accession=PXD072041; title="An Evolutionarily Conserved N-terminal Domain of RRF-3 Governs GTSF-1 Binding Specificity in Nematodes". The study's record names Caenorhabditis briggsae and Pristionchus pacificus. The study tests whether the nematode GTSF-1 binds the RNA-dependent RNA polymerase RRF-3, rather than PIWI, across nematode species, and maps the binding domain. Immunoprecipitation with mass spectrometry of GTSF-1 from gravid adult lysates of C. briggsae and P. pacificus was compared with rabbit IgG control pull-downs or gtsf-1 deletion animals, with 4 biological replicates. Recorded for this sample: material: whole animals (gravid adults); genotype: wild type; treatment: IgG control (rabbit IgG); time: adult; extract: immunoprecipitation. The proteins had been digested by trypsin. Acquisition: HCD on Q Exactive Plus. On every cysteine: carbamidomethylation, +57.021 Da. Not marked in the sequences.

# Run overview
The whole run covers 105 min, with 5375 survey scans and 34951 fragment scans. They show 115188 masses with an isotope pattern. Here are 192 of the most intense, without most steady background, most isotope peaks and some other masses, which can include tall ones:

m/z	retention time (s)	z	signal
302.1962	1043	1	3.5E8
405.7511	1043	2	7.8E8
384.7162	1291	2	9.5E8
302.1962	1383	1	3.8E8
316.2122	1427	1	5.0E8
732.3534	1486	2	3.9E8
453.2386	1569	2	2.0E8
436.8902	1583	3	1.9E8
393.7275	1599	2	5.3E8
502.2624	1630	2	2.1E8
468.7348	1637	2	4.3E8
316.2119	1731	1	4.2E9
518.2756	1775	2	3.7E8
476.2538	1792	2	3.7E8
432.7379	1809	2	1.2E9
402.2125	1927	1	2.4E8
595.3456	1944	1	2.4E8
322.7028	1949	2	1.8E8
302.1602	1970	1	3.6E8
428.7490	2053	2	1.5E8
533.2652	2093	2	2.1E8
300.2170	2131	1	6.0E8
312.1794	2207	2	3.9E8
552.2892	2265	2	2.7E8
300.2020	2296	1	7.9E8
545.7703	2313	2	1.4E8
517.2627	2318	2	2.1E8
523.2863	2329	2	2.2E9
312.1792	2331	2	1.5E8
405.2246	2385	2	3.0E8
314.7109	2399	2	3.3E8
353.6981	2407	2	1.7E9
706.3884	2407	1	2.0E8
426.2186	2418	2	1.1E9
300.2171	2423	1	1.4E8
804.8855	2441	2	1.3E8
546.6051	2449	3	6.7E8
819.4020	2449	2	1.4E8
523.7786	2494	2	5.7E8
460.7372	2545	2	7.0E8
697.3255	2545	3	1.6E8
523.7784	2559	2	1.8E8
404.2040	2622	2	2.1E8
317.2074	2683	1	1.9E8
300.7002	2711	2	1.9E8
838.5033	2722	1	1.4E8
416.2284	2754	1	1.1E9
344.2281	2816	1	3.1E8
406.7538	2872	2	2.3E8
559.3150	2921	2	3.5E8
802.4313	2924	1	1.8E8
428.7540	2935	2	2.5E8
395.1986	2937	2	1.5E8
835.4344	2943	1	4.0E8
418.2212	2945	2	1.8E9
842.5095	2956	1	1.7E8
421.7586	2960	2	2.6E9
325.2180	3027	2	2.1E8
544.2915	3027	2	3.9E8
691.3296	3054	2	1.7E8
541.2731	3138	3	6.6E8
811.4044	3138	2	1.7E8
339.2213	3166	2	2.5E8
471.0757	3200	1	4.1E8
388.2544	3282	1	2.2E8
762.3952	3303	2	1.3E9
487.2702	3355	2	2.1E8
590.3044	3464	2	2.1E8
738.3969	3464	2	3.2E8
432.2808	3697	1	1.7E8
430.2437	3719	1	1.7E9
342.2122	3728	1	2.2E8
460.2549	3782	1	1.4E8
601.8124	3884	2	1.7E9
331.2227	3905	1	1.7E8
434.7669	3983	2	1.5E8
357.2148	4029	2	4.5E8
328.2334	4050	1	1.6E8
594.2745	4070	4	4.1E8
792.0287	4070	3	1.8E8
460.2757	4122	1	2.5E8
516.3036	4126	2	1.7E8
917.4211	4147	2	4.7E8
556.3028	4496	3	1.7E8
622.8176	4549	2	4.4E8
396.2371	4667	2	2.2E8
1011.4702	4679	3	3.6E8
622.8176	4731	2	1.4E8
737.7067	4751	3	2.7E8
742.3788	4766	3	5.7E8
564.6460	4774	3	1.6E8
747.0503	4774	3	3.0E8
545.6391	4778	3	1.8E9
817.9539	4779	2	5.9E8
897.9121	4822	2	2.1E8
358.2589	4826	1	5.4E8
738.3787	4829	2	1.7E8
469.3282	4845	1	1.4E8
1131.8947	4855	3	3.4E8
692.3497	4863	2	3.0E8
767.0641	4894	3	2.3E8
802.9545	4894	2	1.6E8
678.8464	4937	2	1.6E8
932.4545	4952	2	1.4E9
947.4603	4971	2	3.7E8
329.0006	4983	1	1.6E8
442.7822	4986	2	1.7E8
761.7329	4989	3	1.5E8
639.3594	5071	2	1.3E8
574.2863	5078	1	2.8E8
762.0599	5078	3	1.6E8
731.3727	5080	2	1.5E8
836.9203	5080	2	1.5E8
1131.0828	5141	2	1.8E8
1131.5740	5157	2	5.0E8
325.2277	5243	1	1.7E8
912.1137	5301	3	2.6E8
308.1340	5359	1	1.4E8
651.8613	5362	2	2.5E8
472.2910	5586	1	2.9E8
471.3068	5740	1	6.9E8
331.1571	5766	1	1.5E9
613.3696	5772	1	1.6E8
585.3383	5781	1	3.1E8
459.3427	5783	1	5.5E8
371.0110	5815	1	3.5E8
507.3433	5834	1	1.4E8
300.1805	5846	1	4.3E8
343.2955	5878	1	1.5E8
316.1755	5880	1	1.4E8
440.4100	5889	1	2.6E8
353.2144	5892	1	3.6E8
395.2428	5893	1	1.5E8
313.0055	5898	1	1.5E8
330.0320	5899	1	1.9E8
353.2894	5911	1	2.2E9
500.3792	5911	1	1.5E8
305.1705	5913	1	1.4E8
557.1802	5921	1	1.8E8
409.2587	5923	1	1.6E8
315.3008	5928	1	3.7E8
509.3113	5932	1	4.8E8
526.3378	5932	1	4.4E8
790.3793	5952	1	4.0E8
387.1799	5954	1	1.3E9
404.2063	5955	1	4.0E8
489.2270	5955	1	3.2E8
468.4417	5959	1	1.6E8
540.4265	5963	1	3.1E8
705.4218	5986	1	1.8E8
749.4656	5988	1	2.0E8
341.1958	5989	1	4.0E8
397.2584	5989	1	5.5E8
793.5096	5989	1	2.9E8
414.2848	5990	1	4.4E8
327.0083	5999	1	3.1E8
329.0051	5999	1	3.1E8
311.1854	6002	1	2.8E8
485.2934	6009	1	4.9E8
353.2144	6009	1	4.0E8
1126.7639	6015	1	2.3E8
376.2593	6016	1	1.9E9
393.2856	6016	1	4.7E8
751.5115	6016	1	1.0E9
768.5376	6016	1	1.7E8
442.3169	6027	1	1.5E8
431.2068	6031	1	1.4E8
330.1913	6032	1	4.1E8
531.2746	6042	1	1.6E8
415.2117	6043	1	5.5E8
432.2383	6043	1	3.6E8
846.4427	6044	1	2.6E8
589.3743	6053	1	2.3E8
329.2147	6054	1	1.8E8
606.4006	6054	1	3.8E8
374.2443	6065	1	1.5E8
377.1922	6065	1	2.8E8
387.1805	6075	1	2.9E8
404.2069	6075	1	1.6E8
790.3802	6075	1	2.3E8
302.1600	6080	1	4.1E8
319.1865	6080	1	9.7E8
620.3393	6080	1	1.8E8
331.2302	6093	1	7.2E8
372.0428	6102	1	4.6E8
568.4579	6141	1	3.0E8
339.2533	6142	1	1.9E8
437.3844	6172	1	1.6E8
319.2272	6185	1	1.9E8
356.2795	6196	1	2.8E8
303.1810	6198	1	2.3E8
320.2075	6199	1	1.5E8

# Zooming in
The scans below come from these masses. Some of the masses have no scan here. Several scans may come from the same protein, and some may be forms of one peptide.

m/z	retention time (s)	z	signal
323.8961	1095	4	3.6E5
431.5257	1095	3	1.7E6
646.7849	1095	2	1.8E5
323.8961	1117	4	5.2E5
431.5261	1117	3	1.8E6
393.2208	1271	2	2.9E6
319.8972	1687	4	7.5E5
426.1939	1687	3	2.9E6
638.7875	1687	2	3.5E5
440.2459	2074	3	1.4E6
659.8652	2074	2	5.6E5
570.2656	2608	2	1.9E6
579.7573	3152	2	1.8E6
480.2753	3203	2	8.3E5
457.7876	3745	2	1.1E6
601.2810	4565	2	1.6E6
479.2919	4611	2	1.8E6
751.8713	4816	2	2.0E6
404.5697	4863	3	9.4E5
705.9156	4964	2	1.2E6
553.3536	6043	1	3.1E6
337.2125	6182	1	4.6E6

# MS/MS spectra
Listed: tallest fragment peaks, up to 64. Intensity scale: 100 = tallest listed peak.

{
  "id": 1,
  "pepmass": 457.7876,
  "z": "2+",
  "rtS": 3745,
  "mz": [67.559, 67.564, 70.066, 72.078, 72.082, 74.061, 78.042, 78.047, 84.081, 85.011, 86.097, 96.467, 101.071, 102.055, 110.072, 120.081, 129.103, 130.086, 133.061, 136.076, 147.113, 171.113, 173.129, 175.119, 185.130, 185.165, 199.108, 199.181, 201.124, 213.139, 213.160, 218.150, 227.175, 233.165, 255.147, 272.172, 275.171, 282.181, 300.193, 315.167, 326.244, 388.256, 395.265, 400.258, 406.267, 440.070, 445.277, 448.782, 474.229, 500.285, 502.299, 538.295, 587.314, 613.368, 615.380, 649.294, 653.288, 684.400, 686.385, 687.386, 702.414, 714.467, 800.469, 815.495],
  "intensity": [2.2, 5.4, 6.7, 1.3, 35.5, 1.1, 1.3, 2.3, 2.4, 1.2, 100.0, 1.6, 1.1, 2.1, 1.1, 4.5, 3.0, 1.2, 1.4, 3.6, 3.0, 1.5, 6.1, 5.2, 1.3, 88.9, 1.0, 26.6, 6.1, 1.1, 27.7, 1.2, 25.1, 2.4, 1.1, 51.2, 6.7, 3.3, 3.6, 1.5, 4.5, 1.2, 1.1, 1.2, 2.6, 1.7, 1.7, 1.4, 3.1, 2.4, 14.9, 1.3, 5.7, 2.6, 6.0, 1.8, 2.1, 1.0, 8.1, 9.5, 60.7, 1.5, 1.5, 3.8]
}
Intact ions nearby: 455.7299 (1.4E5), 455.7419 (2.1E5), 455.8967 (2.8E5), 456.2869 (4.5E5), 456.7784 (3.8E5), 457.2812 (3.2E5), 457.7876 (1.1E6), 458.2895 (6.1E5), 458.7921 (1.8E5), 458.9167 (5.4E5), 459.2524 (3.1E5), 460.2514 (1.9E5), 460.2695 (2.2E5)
Likeliest peptide: VISIGGIGAK (firm, 99%)
Source protein: glucuronosyltransferase (WBGene00091933, A0A2A6CZ85, Pristionchus pacificus)
Peak annotations:
| m/z | ion |
|---|---|
| 72.08 | imm(V) |
| 84.08 | imm(K-NH3) |
| 86.10 | imm(L/I) |
| 129.10 | y1-H2O |
| 130.09 | y1-NH3 |
| 147.11 | y1 |
| 171.11 | int. IG |
| 185.17 | a2 |
| 201.12 | y2-NH3 |
| 213.16 | b2 |
| 218.15 | y2 |
| 275.17 | y3 |
| 282.18 | b3-H2O |
| 300.19 | b3 |
| 315.17 | int. SIGG |
| 388.26 | y4 |
| 395.27 | b4-H2O |
| 445.28 | y5 |
| 448.78 | prec-H2O²⁺ |
| 502.30 | y6 |
| 615.38 | y7 |
| 684.40 | y8-H2O |
| 702.41 | y8 |
| 815.50 | y9 |

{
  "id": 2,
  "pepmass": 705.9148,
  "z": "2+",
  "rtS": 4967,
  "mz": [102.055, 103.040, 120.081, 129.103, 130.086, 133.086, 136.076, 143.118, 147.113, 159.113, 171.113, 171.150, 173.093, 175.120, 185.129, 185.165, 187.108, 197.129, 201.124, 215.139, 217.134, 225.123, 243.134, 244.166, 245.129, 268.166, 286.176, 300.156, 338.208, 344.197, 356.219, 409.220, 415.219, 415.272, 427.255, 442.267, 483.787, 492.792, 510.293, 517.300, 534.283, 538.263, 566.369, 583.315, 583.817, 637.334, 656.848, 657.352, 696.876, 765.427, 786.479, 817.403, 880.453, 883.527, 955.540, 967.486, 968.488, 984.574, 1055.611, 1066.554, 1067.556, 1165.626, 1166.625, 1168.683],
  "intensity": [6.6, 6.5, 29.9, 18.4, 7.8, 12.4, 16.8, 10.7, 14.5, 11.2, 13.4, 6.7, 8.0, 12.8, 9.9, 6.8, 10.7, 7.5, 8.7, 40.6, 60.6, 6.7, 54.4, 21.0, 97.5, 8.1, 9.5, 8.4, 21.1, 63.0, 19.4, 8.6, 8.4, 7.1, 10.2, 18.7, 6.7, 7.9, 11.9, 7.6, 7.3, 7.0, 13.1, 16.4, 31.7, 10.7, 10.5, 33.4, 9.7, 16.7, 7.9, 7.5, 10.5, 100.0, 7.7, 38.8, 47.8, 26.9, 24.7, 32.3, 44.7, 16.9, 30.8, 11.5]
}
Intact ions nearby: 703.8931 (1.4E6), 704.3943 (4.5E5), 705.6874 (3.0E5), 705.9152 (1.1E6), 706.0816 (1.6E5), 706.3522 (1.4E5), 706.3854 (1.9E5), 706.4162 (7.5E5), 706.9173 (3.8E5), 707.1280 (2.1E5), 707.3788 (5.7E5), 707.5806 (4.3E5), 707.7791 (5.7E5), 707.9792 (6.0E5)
Likeliest peptide: ELLATPGLVEQLK (firm, 99%)
Source protein: glucuronosyltransferase (WBGene00091933, A0A2A6CZ85, Pristionchus pacificus)
Peak annotations:
| m/z | ion |
|---|---|
| 102.06 | a1 |
| 129.10 | y1-H2O |
| 130.09 | y1-NH3 |
| 147.11 | y1 |
| 215.14 | a2 |
| 225.12 | b2-H2O |
| 243.13 | b2 |
| 268.17 | int. PGL |
| 286.18 | int. LAT |
| 338.21 | b3-H2O |
| 356.22 | b3 |
| 427.26 | b4 |
| 442.27 | y8²⁺ |
| 483.79 | y9-H2O²⁺ |
| 492.79 | y9²⁺ |
| 510.29 | b5-H2O |
| 517.30 | y4 |
| 786.48 | y7 |
| 883.53 | y8 |
| 984.57 | y9 |
| 1055.61 | y10 |

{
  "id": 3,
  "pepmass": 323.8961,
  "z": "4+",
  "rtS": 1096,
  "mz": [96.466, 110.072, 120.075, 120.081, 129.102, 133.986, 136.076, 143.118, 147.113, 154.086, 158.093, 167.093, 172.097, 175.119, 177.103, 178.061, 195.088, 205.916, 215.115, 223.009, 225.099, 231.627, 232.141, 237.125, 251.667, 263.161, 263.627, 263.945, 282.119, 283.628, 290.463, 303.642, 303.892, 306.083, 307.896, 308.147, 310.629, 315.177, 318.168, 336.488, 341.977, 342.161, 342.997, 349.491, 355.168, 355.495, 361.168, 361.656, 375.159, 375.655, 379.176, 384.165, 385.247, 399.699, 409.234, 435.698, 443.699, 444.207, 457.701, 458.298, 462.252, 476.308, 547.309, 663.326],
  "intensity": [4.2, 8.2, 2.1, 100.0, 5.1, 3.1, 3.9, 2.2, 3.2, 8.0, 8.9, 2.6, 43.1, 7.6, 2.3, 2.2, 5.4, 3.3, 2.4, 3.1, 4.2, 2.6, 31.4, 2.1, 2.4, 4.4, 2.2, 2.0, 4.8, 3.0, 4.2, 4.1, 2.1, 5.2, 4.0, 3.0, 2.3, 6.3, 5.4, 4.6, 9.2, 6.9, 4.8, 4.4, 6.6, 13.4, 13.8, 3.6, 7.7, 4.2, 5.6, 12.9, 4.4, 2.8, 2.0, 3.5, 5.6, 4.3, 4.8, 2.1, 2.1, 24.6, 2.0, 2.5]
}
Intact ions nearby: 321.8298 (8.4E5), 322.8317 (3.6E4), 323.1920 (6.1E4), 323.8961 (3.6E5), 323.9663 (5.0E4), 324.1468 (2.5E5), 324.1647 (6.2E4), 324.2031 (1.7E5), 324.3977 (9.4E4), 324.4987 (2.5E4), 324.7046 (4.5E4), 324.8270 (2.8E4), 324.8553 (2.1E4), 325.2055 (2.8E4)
Likeliest peptide: FGHSHSNFM(ox)GR (good, 95%)
Source protein: glucuronosyltransferase (WBGene00091933, A0A2A6CZ85, Pristionchus pacificus)
Peak annotations:
| m/z | ion |
|---|---|
| 110.07 | imm(H) |
| 120.08 | imm(F) |
| 158.09 | y1-NH3 |
| 167.09 | int. GH-CO |
| 175.12 | y1 |
| 177.10 | a2 |
| 195.09 | int. GH |
| 215.12 | y2-NH3 |
| 225.10 | int. HS |
| 231.63 | y4-CH4SO²⁺ |
| 232.14 | y2 |
| 263.63 | y4²⁺ |
| 282.12 | int. GHS |
| 283.63 | b5²⁺ |
| 307.90 | prec-CH4SO⁴⁺ |
| 308.15 | prec-CH4SO⁴⁺ M+1 |
| 315.18 | y3-CH4SO |
| 342.16 | b3 |
| 361.17 | y3-H2O |
| 375.16 | b7-H2O²⁺ |
| 375.66 | b7-NH3²⁺ |
| 379.18 | y3 |
| 384.17 | b7²⁺ |
| 457.70 | b8²⁺ |
| 663.33 | y6-CH4SO |

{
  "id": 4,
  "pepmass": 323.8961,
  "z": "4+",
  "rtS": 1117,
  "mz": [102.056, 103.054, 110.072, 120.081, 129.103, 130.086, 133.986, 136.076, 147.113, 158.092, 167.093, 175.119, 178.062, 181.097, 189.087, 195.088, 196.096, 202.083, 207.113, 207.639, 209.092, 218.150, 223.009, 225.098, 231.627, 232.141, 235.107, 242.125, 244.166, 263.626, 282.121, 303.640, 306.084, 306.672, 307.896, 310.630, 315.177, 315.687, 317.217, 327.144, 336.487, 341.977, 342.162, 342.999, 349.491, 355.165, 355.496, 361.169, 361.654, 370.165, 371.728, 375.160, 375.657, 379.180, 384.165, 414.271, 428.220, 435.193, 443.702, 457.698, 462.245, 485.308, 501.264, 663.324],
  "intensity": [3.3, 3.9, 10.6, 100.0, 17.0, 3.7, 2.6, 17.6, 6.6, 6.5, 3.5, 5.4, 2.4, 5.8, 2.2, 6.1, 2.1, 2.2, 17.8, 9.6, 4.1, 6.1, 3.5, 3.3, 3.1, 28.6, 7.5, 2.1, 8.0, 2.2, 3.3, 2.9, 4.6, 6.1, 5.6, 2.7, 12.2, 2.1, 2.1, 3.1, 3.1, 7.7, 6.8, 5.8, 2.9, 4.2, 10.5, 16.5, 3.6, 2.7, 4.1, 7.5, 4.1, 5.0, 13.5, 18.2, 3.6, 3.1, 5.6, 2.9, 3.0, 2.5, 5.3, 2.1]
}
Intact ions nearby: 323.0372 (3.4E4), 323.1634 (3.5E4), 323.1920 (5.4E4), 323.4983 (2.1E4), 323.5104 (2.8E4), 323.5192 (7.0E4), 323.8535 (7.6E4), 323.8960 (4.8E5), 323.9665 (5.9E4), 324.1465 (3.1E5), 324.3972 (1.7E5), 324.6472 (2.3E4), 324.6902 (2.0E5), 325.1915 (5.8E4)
Same precursor as scan 3 and at about the same time. The peaks in common include scan 3's b7²⁺, b8²⁺, y1, y2, y3 and y4²⁺.
Likeliest peptide: FGHSHSNFM(ox)GR (good, 95%)
Source protein: glucuronosyltransferase (WBGene00091933, A0A2A6CZ85, Pristionchus pacificus)
Peak annotations:
| m/z | ion |
|---|---|
| 110.07 | imm(H) |
| 120.08 | imm(F) |
| 158.09 | y1-NH3 |
| 167.09 | int. GH-CO |
| 175.12 | y1 |
| 195.09 | int. GH |
| 202.08 | int. SN |
| 225.10 | int. HS |
| 231.63 | y4-CH4SO²⁺ |
| 232.14 | y2 |
| 263.63 | y4²⁺ |
| 282.12 | int. GHS |
| 307.90 | prec-CH4SO⁴⁺ |
| 315.18 | y3-CH4SO |
| 327.14 | b6²⁺ |
| 375.16 | b7-H2O²⁺ |
| 379.18 | y3 |
| 384.17 | b7²⁺ |
| 457.70 | b8²⁺ |
| 462.25 | y4-CH4SO |
| 663.32 | y6-CH4SO |

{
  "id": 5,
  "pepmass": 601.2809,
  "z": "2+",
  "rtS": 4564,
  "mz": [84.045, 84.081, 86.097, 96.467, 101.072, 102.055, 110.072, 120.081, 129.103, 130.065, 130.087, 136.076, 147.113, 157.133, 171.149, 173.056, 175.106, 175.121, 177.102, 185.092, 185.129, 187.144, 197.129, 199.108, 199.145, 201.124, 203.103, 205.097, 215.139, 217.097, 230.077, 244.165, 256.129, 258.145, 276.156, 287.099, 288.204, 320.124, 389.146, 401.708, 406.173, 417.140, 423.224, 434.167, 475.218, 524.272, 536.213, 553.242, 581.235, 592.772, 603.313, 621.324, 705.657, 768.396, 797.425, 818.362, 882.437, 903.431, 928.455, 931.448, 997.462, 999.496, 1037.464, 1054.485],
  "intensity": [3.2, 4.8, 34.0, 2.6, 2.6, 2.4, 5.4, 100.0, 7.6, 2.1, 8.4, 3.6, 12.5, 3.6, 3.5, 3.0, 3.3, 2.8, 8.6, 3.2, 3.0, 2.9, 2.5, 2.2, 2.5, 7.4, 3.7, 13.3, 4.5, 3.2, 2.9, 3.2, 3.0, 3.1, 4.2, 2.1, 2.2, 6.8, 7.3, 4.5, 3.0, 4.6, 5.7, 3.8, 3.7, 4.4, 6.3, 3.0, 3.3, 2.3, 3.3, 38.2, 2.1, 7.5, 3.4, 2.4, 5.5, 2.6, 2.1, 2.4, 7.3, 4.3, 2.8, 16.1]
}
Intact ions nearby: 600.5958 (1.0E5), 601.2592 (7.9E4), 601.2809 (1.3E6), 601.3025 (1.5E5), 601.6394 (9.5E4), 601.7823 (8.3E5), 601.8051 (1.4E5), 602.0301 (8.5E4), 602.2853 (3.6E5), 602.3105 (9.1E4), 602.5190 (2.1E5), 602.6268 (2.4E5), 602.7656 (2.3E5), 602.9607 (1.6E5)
Likeliest peptide: FGDNFPTFEK (firm, 99%)
Source protein: glucuronosyltransferase (WBGene00091933, A0A2A6CZ85, Pristionchus pacificus)
Peak annotations:
| m/z | ion |
|---|---|
| 84.05 | imm(E-H2O) |
| 84.08 | imm(K-NH3) |
| 102.06 | imm(E) |
| 120.08 | imm(F) |
| 129.10 | y1-H2O |
| 130.09 | y1-NH3 |
| 147.11 | y1 |
| 173.06 | int. GD |
| 177.10 | a2 |
| 199.11 | int. PT |
| 205.10 | b2 |
| 230.08 | int. DN |
| 258.15 | y2-H2O |
| 276.16 | y2 |
| 287.10 | int. GDN |
| 320.12 | b3 |
| 406.17 | a4 |
| 417.14 | b4-NH3 |
| 423.22 | y3 |
| 434.17 | b4 |
| 475.22 | int. PTFE |
| 524.27 | y4 |
| 553.24 | a5 |
| 581.24 | b5 |
| 592.77 | prec-NH3²⁺ |
| 603.31 | y5-H2O |
| 621.32 | y5 |
| 768.40 | y6 |
| 882.44 | y7 |
| 997.46 | y8 |
| 1037.46 | y9-NH3 |
| 1054.49 | y9 |

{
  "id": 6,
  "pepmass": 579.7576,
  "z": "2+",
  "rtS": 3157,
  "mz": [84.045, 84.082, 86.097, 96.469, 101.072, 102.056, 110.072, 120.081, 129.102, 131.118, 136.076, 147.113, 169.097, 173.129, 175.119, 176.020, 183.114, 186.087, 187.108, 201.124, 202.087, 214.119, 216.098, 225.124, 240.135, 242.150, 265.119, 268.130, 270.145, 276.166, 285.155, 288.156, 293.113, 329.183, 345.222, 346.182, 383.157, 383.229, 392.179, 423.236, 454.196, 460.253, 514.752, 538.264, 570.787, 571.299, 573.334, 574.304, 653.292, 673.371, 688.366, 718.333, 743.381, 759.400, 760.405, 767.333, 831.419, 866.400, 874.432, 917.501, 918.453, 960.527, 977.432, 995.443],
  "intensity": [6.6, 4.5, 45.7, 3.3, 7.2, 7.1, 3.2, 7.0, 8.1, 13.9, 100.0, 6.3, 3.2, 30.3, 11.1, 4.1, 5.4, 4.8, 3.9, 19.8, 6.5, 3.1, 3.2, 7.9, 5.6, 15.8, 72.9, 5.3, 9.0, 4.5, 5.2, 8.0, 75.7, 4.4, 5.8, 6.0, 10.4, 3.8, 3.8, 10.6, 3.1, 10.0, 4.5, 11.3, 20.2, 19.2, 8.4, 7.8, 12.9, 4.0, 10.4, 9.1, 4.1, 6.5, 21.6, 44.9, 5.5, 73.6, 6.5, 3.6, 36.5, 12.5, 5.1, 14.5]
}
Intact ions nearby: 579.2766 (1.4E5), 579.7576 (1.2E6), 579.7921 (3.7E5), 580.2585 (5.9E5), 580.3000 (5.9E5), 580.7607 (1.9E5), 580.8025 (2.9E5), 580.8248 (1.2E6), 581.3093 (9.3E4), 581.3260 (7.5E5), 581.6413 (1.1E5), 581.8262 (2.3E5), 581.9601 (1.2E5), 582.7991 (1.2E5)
Likeliest peptide: YEVNDDFTR (firm, 99%)
Source protein: glucuronosyltransferase (WBGene00091933, A0A2A6CZ85, Pristionchus pacificus)
Peak annotations:
| m/z | ion |
|---|---|
| 84.05 | imm(E-H2O) |
| 102.06 | imm(E) |
| 120.08 | imm(F) |
| 136.08 | imm(Y) |
| 175.12 | y1 |
| 214.12 | int. VN |
| 265.12 | a2 |
| 276.17 | y2 |
| 293.11 | b2 |
| 392.18 | b3 |
| 423.24 | y3 |
| 538.26 | y4 |
| 653.29 | y5 |
| 767.33 | y6 |
| 866.40 | y7 |
| 977.43 | y8-H2O |
| 995.44 | y8 |

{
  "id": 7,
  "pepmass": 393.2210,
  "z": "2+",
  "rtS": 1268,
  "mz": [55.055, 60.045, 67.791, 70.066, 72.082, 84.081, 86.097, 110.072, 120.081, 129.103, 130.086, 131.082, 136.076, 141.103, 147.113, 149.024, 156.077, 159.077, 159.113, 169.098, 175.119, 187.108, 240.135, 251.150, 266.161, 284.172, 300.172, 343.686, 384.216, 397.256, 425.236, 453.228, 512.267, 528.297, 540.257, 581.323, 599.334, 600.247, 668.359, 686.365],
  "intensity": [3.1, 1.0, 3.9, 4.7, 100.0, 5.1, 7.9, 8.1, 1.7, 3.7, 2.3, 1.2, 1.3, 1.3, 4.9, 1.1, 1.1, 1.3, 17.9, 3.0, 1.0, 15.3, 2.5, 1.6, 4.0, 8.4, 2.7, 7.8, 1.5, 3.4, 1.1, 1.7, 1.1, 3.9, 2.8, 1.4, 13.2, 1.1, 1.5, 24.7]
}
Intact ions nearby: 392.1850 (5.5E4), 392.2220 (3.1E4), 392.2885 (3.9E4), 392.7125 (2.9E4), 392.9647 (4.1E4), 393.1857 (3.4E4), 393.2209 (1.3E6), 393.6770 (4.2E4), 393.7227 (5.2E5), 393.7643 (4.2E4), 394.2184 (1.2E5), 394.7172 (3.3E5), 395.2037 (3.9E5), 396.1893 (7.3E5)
Likeliest peptide: VSAMLHK (firm, 99%)
Source protein: glucuronosyltransferase (WBGene00091933, A0A2A6CZ85, Pristionchus pacificus)
Peak annotations:
| m/z | ion |
|---|---|
| 60.05 | imm(S) |
| 72.08 | imm(V) |
| 84.08 | imm(K-NH3) |
| 86.10 | imm(L/I) |
| 110.07 | imm(H) |
| 129.10 | y1-H2O |
| 130.09 | y1-NH3 |
| 131.08 | int. SA-CO |
| 147.11 | y1 |
| 159.08 | int. SA |
| 159.11 | a2 |
| 169.10 | b2-H2O |
| 187.11 | b2 |
| 240.14 | b3-H2O |
| 251.15 | int. LH |
| 266.16 | y2-H2O |
| 284.17 | y2 |
| 300.17 | y5²⁺ |
| 343.69 | y6²⁺ |
| 384.22 | prec-H2O²⁺ |
| 397.26 | y3 |
| 453.23 | int. AMLH |
| 528.30 | y4 |
| 599.33 | y5 |
| 668.36 | y6-H2O |
| 686.37 | y6 |

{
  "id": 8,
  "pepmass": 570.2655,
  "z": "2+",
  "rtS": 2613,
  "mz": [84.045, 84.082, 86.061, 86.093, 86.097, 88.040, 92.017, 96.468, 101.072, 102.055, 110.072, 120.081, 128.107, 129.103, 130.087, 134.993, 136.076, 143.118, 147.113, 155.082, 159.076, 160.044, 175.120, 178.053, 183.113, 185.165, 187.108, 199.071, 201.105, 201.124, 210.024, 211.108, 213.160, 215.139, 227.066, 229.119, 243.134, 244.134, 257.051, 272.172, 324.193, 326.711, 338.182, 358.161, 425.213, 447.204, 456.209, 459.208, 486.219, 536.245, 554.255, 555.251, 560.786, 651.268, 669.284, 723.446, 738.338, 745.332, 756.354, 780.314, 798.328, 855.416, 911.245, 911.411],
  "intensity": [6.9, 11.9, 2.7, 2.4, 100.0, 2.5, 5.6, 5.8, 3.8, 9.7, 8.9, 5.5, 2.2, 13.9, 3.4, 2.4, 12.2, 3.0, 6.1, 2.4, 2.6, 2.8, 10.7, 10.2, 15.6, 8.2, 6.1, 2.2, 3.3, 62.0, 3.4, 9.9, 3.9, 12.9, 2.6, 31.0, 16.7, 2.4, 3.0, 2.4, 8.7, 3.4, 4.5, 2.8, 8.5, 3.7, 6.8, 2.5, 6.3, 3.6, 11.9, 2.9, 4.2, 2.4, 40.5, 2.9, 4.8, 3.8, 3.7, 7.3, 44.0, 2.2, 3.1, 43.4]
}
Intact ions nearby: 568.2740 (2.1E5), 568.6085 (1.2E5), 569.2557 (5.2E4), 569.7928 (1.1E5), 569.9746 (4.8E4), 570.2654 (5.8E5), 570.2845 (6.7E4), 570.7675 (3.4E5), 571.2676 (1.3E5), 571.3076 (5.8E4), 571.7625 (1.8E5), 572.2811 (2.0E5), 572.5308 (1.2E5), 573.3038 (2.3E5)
Likeliest peptide: EVLEDESYR (firm, 98%)
Source protein: glucuronosyltransferase (WBGene00091933, A0A2A6CZ85, Pristionchus pacificus)
Peak annotations:
| m/z | ion |
|---|---|
| 84.05 | imm(E-H2O) |
| 86.10 | imm(L/I) |
| 88.04 | imm(D) |
| 102.06 | a1 |
| 136.08 | imm(Y) |
| 175.12 | y1 |
| 185.17 | int. VL-CO |
| 201.12 | a2 |
| 211.11 | b2-H2O |
| 213.16 | int. VL |
| 215.14 | int. LE-CO |
| 229.12 | b2 |
| 243.13 | int. LE |
| 324.19 | b3-H2O |
| 338.18 | y2 |
| 358.16 | int. LED |
| 425.21 | y3 |
| 447.20 | y7-H2O²⁺ |
| 456.21 | y7²⁺ |
| 536.25 | y4-H2O |
| 554.26 | y4 |
| 651.27 | y5-H2O |
| 669.28 | y5 |
| 780.31 | y6-H2O |
| 798.33 | y6 |
| 911.41 | y7 |

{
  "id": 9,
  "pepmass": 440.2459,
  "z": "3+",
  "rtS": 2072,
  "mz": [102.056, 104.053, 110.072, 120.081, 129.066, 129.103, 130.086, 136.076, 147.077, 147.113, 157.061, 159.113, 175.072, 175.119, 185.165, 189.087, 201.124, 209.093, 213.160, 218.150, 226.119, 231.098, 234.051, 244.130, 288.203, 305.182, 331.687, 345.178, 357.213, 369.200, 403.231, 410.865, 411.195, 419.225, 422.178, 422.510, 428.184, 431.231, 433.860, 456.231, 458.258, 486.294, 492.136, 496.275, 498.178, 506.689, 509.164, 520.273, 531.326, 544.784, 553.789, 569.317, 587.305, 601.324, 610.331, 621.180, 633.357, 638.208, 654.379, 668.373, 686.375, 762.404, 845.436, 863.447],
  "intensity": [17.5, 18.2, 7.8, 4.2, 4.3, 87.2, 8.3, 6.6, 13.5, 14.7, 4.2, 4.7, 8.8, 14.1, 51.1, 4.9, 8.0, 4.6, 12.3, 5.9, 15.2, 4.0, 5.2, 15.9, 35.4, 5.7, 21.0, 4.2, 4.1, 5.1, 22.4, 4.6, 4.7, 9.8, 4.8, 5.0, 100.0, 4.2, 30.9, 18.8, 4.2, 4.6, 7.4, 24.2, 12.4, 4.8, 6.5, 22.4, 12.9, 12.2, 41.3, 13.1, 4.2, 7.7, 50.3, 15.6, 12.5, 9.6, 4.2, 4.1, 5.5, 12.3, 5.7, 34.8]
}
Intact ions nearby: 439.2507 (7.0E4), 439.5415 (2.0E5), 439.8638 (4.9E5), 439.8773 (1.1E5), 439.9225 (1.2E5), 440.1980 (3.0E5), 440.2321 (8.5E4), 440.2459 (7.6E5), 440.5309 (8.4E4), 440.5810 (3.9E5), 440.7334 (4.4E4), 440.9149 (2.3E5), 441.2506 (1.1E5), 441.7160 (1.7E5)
Likeliest peptide: VLDKTEITNSAK (firm, 99%)
Source protein: glucuronosyltransferase (WBGene00091933, A0A2A6CZ85, Pristionchus pacificus)
Peak annotations:
| m/z | ion |
|---|---|
| 102.06 | imm(E) |
| 129.10 | y1-H2O |
| 130.09 | y1-NH3 |
| 147.11 | y1 |
| 185.17 | a2 |
| 201.12 | y2-NH3 |
| 213.16 | b2 |
| 218.15 | y2 |
| 305.18 | y3 |
| 345.18 | int. DKT |
| 357.21 | int. LDK |
| 419.23 | y4 |
| 458.26 | int. LDKT |
| 496.28 | y9²⁺ |
| 520.27 | y5 |
| 544.78 | y10-H2O²⁺ |
| 553.79 | y10²⁺ |
| 601.32 | y11-H2O²⁺ |
| 610.33 | y11²⁺ |
| 633.36 | y6 |
| 686.38 | b6 |
| 762.40 | y7 |
| 845.44 | y8-H2O |
| 863.45 | y8 |

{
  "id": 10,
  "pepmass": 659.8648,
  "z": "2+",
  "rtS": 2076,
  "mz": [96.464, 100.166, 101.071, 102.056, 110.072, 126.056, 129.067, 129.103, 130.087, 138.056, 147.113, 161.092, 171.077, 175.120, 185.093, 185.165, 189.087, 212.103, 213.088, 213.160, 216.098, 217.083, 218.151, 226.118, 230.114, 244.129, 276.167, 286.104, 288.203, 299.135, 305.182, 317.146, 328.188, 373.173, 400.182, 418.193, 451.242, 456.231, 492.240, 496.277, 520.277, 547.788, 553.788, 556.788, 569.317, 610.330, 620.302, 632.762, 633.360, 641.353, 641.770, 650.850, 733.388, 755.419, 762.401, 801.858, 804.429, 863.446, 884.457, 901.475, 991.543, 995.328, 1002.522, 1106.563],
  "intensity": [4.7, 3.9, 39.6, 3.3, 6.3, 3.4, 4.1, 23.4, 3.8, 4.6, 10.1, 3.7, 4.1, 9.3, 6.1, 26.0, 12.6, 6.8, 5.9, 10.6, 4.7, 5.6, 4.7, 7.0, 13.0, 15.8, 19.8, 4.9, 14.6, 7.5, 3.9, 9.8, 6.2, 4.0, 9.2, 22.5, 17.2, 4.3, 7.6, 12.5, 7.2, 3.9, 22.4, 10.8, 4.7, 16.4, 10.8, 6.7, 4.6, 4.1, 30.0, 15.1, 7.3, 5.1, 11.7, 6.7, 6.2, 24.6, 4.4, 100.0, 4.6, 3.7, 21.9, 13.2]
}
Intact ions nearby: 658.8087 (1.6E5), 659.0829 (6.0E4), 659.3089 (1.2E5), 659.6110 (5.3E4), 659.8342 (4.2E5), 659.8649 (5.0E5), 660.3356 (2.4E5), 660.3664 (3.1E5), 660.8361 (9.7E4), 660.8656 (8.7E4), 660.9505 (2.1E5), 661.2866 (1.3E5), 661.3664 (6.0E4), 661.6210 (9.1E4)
The same neutral mass as scan 9, in a different charge state and at about the same time. Recurring here: that scan's y3, y5, y6, y7, y8, y9²⁺, y10²⁺ and y11²⁺.
Likeliest peptide: VLDKTEITNSAK (firm, 99%)
Source protein: glucuronosyltransferase (WBGene00091933, A0A2A6CZ85, Pristionchus pacificus)
Peak annotations:
| m/z | ion |
|---|---|
| 102.06 | imm(E) |
| 129.10 | y1-H2O |
| 130.09 | y1-NH3 |
| 147.11 | y1 |
| 185.17 | a2 |
| 213.16 | b2 |
| 218.15 | y2 |
| 305.18 | y3 |
| 328.19 | b3 |
| 496.28 | y9²⁺ |
| 520.28 | y5 |
| 553.79 | y10²⁺ |
| 610.33 | y11²⁺ |
| 633.36 | y6 |
| 650.85 | prec-H2O²⁺ |
| 762.40 | y7 |
| 863.45 | y8 |
| 991.54 | y9 |
| 1106.56 | y10 |
Further peaks fit a co-eluting peptide: TSQTPALQTDTR, 2+, precursor 659.84. Ions: y1 175.12, b2 189.09, y2 276.17, b3 317.15, b4 418.19, y4 492.24, y5 620.30, y6 733.39, y8 901.48, y9 1002.52

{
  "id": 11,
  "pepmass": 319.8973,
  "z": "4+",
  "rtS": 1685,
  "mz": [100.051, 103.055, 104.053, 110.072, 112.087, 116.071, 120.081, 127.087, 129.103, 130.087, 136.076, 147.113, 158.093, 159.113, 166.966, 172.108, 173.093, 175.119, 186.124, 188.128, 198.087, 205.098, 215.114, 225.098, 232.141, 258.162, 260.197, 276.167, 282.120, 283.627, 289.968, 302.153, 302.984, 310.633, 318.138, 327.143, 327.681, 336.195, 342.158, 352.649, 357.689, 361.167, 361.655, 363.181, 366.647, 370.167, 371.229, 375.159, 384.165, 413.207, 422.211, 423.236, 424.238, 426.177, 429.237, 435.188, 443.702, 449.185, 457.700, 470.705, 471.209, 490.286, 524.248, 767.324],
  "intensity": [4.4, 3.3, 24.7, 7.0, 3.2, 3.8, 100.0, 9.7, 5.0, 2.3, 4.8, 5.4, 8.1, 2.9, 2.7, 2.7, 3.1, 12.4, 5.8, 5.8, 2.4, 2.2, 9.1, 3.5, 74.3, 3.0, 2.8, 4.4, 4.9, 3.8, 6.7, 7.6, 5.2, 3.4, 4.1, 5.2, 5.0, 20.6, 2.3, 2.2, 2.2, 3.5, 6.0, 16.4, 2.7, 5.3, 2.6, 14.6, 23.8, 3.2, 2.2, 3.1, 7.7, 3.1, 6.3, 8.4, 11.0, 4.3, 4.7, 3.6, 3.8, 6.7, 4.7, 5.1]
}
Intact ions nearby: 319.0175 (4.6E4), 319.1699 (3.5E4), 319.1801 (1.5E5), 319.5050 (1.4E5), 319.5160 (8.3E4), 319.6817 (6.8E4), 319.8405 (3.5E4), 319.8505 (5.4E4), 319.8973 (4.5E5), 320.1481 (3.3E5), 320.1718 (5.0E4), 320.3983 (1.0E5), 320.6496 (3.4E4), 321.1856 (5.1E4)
Relative to scan 3, this peptide measures about 16.00 Da lighter. The peaks in common include that scan's b3, b5²⁺, b7²⁺, b8²⁺, y1 and y2. Moved by the same mass: that scan's y3 to 363.18.
Likeliest peptide: FGHSHSNFMGR (firm, 99%)
Source protein: glucuronosyltransferase (WBGene00091933, A0A2A6CZ85, Pristionchus pacificus)
Peak annotations:
| m/z | ion |
|---|---|
| 104.05 | imm(M) |
| 110.07 | imm(H) |
| 112.09 | imm(R-NH3) |
| 120.08 | imm(F) |
| 158.09 | y1-NH3 |
| 175.12 | y1 |
| 205.10 | b2 |
| 215.11 | y2-NH3 |
| 225.10 | int. HS |
| 232.14 | y2 |
| 282.12 | int. GHS |
| 283.63 | b5²⁺ |
| 318.14 | b6-H2O²⁺ |
| 327.14 | b6²⁺ |
| 342.16 | b3 |
| 363.18 | y3 |
| 375.16 | b7-H2O²⁺ |
| 384.17 | b7²⁺ |
| 426.18 | int. SHSN |
| 449.19 | b8-NH3²⁺ |
| 457.70 | b8²⁺ |
| 767.32 | b7 |

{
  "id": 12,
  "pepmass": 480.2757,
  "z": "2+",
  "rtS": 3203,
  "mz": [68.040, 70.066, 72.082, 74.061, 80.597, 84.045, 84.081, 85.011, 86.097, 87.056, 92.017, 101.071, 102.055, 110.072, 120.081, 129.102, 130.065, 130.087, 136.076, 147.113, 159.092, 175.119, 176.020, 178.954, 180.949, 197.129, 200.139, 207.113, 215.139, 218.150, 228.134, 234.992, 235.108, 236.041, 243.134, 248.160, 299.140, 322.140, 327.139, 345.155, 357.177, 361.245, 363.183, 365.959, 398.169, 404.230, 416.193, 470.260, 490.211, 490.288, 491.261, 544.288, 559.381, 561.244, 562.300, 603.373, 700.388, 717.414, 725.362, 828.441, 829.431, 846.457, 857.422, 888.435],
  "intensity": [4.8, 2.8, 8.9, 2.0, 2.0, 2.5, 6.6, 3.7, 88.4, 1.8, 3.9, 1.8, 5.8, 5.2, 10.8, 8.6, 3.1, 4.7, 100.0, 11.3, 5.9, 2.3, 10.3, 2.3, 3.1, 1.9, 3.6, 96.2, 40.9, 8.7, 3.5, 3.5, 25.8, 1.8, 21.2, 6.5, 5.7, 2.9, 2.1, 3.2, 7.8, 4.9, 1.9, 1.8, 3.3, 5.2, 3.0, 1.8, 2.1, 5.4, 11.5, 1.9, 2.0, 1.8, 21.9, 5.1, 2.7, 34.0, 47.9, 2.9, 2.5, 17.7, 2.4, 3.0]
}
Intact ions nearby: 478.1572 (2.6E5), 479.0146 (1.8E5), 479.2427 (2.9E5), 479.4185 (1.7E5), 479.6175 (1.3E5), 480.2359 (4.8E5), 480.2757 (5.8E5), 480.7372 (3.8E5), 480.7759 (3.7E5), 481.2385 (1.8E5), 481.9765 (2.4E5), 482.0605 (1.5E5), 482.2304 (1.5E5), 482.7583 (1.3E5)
Likeliest peptide: LENLELTK (firm, 99%)
Source protein: glucuronosyltransferase (WBGene00091933, A0A2A6CZ85, Pristionchus pacificus)
Peak annotations:
| m/z | ion |
|---|---|
| 74.06 | imm(T) |
| 84.05 | imm(E-H2O) |
| 84.08 | imm(K-NH3) |
| 86.10 | imm(L/I) |
| 87.06 | imm(N) |
| 102.06 | imm(E) |
| 129.10 | y1-H2O |
| 130.09 | y1-NH3 |
| 147.11 | y1 |
| 215.14 | a2 |
| 243.13 | b2 |
| 248.16 | y2 |
| 357.18 | b3 |
| 361.25 | y3 |
| 470.26 | b4 |
| 490.29 | y4 |
| 603.37 | y5 |
| 700.39 | y6-NH3 |
| 717.41 | y6 |
| 828.44 | y7-H2O |
| 829.43 | y7-NH3 |
| 846.46 | y7 |

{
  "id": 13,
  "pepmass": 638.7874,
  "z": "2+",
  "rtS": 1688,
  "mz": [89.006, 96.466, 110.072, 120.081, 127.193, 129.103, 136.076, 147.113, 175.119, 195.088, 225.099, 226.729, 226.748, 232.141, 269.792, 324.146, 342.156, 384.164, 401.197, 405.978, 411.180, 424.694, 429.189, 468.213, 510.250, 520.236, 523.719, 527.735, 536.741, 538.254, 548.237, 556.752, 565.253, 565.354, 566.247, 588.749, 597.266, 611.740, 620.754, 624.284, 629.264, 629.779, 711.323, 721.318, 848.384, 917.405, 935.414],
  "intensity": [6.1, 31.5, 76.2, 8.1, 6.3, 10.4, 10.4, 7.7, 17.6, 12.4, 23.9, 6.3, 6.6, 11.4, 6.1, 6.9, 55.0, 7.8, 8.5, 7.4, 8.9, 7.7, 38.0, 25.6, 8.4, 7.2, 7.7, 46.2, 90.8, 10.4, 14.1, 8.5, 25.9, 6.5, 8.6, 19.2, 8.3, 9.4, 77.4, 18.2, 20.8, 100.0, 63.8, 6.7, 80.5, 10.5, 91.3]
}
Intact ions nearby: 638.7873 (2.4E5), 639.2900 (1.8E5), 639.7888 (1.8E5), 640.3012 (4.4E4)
The same neutral mass as scan 11, at another charge and at about the same time. The peaks in common include that scan's b3, b7²⁺, y1 and y2.
Likeliest peptide: FGHSHSNFMGR (firm, 99%)
Source protein: glucuronosyltransferase (WBGene00091933, A0A2A6CZ85, Pristionchus pacificus)
Peak annotations:
| m/z | ion |
|---|---|
| 110.07 | imm(H) |
| 120.08 | imm(F) |
| 175.12 | y1 |
| 195.09 | int. GH |
| 225.10 | int. HS |
| 232.14 | y2 |
| 324.15 | b3-H2O |
| 342.16 | b3 |
| 384.16 | b7²⁺ |
| 401.20 | a4 |
| 411.18 | b4-H2O |
| 424.69 | y7²⁺ |
| 429.19 | b4 |
| 468.21 | y8²⁺ |
| 510.25 | y4 |
| 527.74 | y9-H2O²⁺ |
| 536.74 | y9²⁺ |
| 538.25 | a5 |
| 548.24 | b5-H2O |
| 565.25 | y10²⁺ |
| 566.25 | b5 |
| 629.78 | prec-H2O²⁺ |
| 711.32 | y6 |
| 848.38 | y7 |
| 917.41 | y8-H2O |
| 935.41 | y8 |

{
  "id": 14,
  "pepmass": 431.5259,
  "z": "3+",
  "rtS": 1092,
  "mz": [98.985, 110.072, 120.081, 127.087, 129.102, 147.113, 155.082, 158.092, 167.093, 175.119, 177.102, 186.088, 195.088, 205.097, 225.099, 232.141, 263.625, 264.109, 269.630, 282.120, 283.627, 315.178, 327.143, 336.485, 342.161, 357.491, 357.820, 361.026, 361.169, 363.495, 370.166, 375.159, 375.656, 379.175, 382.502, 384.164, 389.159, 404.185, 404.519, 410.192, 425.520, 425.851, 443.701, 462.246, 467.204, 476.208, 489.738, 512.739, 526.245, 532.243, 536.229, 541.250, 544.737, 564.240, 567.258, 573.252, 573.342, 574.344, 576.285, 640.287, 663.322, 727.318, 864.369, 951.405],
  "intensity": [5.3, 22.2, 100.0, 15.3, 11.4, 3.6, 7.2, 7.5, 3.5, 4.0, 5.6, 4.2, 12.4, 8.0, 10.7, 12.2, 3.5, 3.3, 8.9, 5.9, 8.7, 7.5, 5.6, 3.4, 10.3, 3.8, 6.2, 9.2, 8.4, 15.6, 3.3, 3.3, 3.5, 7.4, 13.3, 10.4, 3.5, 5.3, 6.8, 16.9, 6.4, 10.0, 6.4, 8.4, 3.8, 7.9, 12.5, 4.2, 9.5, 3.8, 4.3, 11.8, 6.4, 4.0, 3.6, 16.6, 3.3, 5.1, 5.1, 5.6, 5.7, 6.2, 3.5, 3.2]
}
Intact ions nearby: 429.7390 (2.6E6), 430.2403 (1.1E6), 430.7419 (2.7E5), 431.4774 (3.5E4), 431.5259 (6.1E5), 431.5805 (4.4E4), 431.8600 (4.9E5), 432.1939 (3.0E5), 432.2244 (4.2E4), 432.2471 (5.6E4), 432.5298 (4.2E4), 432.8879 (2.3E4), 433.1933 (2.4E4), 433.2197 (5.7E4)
The same neutral mass as scan 3, in a different charge state and at about the same time. Recurring here: that scan's b5²⁺, b7²⁺, y1, y2, y3 and y4²⁺.
Likeliest peptide: FGHSHSNFM(ox)GR (good, 90%); alternatively FGHSHSNYMGR (speculative, 10%)
Source protein: glucuronosyltransferase (WBGene00091933, A0A2A6CZ85, Pristionchus pacificus)
Peak annotations, assuming the first:
| m/z | ion |
|---|---|
| 110.07 | imm(H) |
| 120.08 | imm(F) |
| 158.09 | y1-NH3 |
| 167.09 | int. GH-CO |
| 175.12 | y1 |
| 177.10 | a2 |
| 195.09 | int. GH |
| 205.10 | b2 |
| 225.10 | int. HS |
| 232.14 | y2 |
| 263.63 | y4²⁺ |
| 264.11 | int. GHS-H2O |
| 282.12 | int. GHS |
| 283.63 | b5²⁺ |
| 315.18 | y3-CH4SO |
| 327.14 | b6²⁺ |
| 363.50 | y9³⁺ |
| 375.16 | b7-H2O²⁺ |
| 379.18 | y3 |
| 382.50 | y10³⁺ |
| 384.16 | b7²⁺ |
| 410.19 | prec-CH4SO³⁺ |
| 425.52 | prec-H2O³⁺ |
| 425.85 | prec-NH3³⁺ |
| 462.25 | y4-CH4SO |
| 467.20 | y8-H2O²⁺ |
| 476.21 | y8²⁺ |
| 512.74 | y9-CH4SO²⁺ |
| 526.25 | y4 |
| 536.23 | y9-NH3²⁺ |
| 541.25 | y10-CH4SO²⁺ |
| 544.74 | y9²⁺ |
| 564.24 | y10-H2O²⁺ |
| 573.25 | y10²⁺ |
| 576.29 | y5-CH4SO |
| 640.29 | y5 |
| 663.32 | y6-CH4SO |
| 727.32 | y6 |
| 864.37 | y7 |
| 951.41 | y8 |

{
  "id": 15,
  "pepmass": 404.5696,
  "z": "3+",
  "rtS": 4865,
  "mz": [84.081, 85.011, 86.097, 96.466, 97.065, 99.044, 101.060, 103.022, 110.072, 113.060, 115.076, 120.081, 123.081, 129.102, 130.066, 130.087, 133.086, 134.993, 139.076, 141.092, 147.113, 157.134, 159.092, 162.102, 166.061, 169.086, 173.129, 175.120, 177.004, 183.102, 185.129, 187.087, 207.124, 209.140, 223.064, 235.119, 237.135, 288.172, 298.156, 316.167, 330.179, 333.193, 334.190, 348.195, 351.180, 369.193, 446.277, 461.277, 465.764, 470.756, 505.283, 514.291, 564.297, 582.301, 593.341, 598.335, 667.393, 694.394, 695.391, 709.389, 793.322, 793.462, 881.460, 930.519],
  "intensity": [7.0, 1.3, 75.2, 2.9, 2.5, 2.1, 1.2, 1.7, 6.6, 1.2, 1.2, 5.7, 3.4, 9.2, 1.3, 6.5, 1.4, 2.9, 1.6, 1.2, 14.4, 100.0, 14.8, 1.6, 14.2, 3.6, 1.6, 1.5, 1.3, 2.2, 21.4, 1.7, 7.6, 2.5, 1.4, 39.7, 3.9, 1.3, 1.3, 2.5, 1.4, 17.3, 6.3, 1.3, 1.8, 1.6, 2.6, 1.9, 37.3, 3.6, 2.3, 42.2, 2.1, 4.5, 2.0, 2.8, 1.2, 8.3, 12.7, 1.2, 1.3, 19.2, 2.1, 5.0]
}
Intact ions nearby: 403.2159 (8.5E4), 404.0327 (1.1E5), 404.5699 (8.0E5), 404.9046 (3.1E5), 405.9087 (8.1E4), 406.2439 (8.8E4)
Likeliest peptide: ALPHVTFIWK (firm, 99%)
Source protein: glucuronosyltransferase (WBGene00091933, A0A2A6CZ85, Pristionchus pacificus)
Peak annotations:
| m/z | ion |
|---|---|
| 84.08 | imm(K-NH3) |
| 86.10 | imm(L/I) |
| 110.07 | imm(H) |
| 120.08 | imm(F) |
| 129.10 | y1-H2O |
| 130.09 | y1-NH3 |
| 147.11 | y1 |
| 157.13 | a2 |
| 159.09 | imm(W) |
| 185.13 | b2 |
| 207.12 | int. PH-CO |
| 209.14 | int. HV-CO |
| 235.12 | int. PH |
| 237.14 | int. HV |
| 316.17 | y2-NH3 |
| 330.18 | int. VTF-H2O |
| 333.19 | y2 |
| 334.19 | int. PHV |
| 348.20 | int. VTF |
| 446.28 | y3 |
| 461.28 | int. VTFI |
| 465.76 | y7²⁺ |
| 505.28 | y8-H2O²⁺ |
| 514.29 | y8²⁺ |
| 582.30 | int. PHVTF |
| 593.34 | y4 |
| 694.39 | y5 |
| 695.39 | int. PHVTFI |
| 793.46 | y6 |
| 930.52 | y7 |

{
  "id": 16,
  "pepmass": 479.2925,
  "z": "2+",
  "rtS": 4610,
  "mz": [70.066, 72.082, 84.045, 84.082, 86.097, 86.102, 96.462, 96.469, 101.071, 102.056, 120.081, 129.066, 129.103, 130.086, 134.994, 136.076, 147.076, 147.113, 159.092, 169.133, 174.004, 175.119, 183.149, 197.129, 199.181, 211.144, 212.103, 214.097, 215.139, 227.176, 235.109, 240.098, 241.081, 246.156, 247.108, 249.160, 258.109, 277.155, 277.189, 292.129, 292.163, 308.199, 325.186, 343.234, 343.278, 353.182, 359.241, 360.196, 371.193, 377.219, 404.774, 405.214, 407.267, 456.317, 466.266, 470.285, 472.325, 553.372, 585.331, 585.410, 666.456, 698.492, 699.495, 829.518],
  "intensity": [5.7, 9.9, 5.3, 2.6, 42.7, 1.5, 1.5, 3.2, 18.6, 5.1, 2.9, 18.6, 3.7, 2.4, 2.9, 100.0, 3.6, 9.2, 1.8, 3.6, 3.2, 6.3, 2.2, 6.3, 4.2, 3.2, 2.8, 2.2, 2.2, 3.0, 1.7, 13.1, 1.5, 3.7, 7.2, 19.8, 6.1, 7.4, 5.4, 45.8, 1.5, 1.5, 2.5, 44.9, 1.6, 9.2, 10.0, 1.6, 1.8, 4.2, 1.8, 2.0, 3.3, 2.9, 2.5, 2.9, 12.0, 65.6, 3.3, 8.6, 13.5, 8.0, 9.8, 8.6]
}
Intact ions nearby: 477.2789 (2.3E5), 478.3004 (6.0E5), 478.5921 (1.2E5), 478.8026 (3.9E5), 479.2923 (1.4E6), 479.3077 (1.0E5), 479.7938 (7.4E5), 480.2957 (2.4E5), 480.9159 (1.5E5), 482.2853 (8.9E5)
Likeliest peptide: GAYLPLPVK (firm, 99%)
Source protein: glucuronosyltransferase (WBGene00091933, A0A2A6CZ85, Pristionchus pacificus)
Peak annotations:
| m/z | ion |
|---|---|
| 70.07 | imm(P) |
| 72.08 | imm(V) |
| 84.08 | imm(K-NH3) |
| 86.10 | imm(L/I) |
| 101.07 | a2 |
| 129.07 | b2 |
| 129.10 | y1-H2O |
| 130.09 | y1-NH3 |
| 136.08 | imm(Y) |
| 147.11 | y1 |
| 169.13 | int. PV-CO |
| 183.15 | int. LP-CO |
| 197.13 | int. PV |
| 211.14 | int. LP |
| 235.11 | int. AY |
| 249.16 | int. YL-CO |
| 277.16 | int. YL |
| 277.19 | y5²⁺ |
| 292.13 | b3 |
| 308.20 | int. PLP |
| 343.23 | y3 |
| 377.22 | a4 |
| 405.21 | b4 |
| 407.27 | int. PLPV |
| 456.32 | y4 |
| 470.29 | prec-H2O²⁺ |
| 553.37 | y5 |
| 666.46 | y6 |
| 829.52 | y7 |

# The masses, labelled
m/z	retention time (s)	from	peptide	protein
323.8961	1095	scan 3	FGHSHSNFM(ox)GR	glucuronosyltransferase (A0A2A6CZ85)
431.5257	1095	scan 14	FGHSHSNFM(ox)GR	glucuronosyltransferase (A0A2A6CZ85)
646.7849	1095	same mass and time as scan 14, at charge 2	FGHSHSNFM(ox)GR	glucuronosyltransferase (A0A2A6CZ85)
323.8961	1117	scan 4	FGHSHSNFM(ox)GR	glucuronosyltransferase (A0A2A6CZ85)
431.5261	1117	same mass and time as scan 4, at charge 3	FGHSHSNFM(ox)GR	glucuronosyltransferase (A0A2A6CZ85)
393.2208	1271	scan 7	VSAMLHK	glucuronosyltransferase (A0A2A6CZ85)
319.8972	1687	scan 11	FGHSHSNFMGR	glucuronosyltransferase (A0A2A6CZ85)
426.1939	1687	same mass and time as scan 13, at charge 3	FGHSHSNFMGR	glucuronosyltransferase (A0A2A6CZ85)
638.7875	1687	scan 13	FGHSHSNFMGR	glucuronosyltransferase (A0A2A6CZ85)
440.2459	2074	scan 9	VLDKTEITNSAK	glucuronosyltransferase (A0A2A6CZ85)
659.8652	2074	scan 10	VLDKTEITNSAK	glucuronosyltransferase (A0A2A6CZ85)
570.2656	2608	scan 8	EVLEDESYR	glucuronosyltransferase (A0A2A6CZ85)
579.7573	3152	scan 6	YEVNDDFTR	glucuronosyltransferase (A0A2A6CZ85)
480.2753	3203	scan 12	LENLELTK	glucuronosyltransferase (A0A2A6CZ85)
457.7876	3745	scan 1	VISIGGIGAK	glucuronosyltransferase (A0A2A6CZ85)
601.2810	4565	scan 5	FGDNFPTFEK	glucuronosyltransferase (A0A2A6CZ85)
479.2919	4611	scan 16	GAYLPLPVK	glucuronosyltransferase (A0A2A6CZ85)
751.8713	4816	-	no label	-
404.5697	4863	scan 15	ALPHVTFIWK	glucuronosyltransferase (A0A2A6CZ85)
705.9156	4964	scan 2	ELLATPGLVEQLK	glucuronosyltransferase (A0A2A6CZ85)
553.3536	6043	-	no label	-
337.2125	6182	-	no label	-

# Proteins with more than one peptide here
- Scans 1, 2, 3, 4, 5, 6, 7, 8, 9, 10, 11, 12, 13, 14, 15 and 16: 11 peptides of glucuronosyltransferase (WBGene00091933, A0A2A6CZ85, Pristionchus pacificus). These scans cover residues 2518-2524, 2718-2730, 2767-2776, 2802-2811, 2841-2849, 2858-2876, 2882-2889, 2948-2959, 2966-2974 and 3164-3174 of its 3673 residues.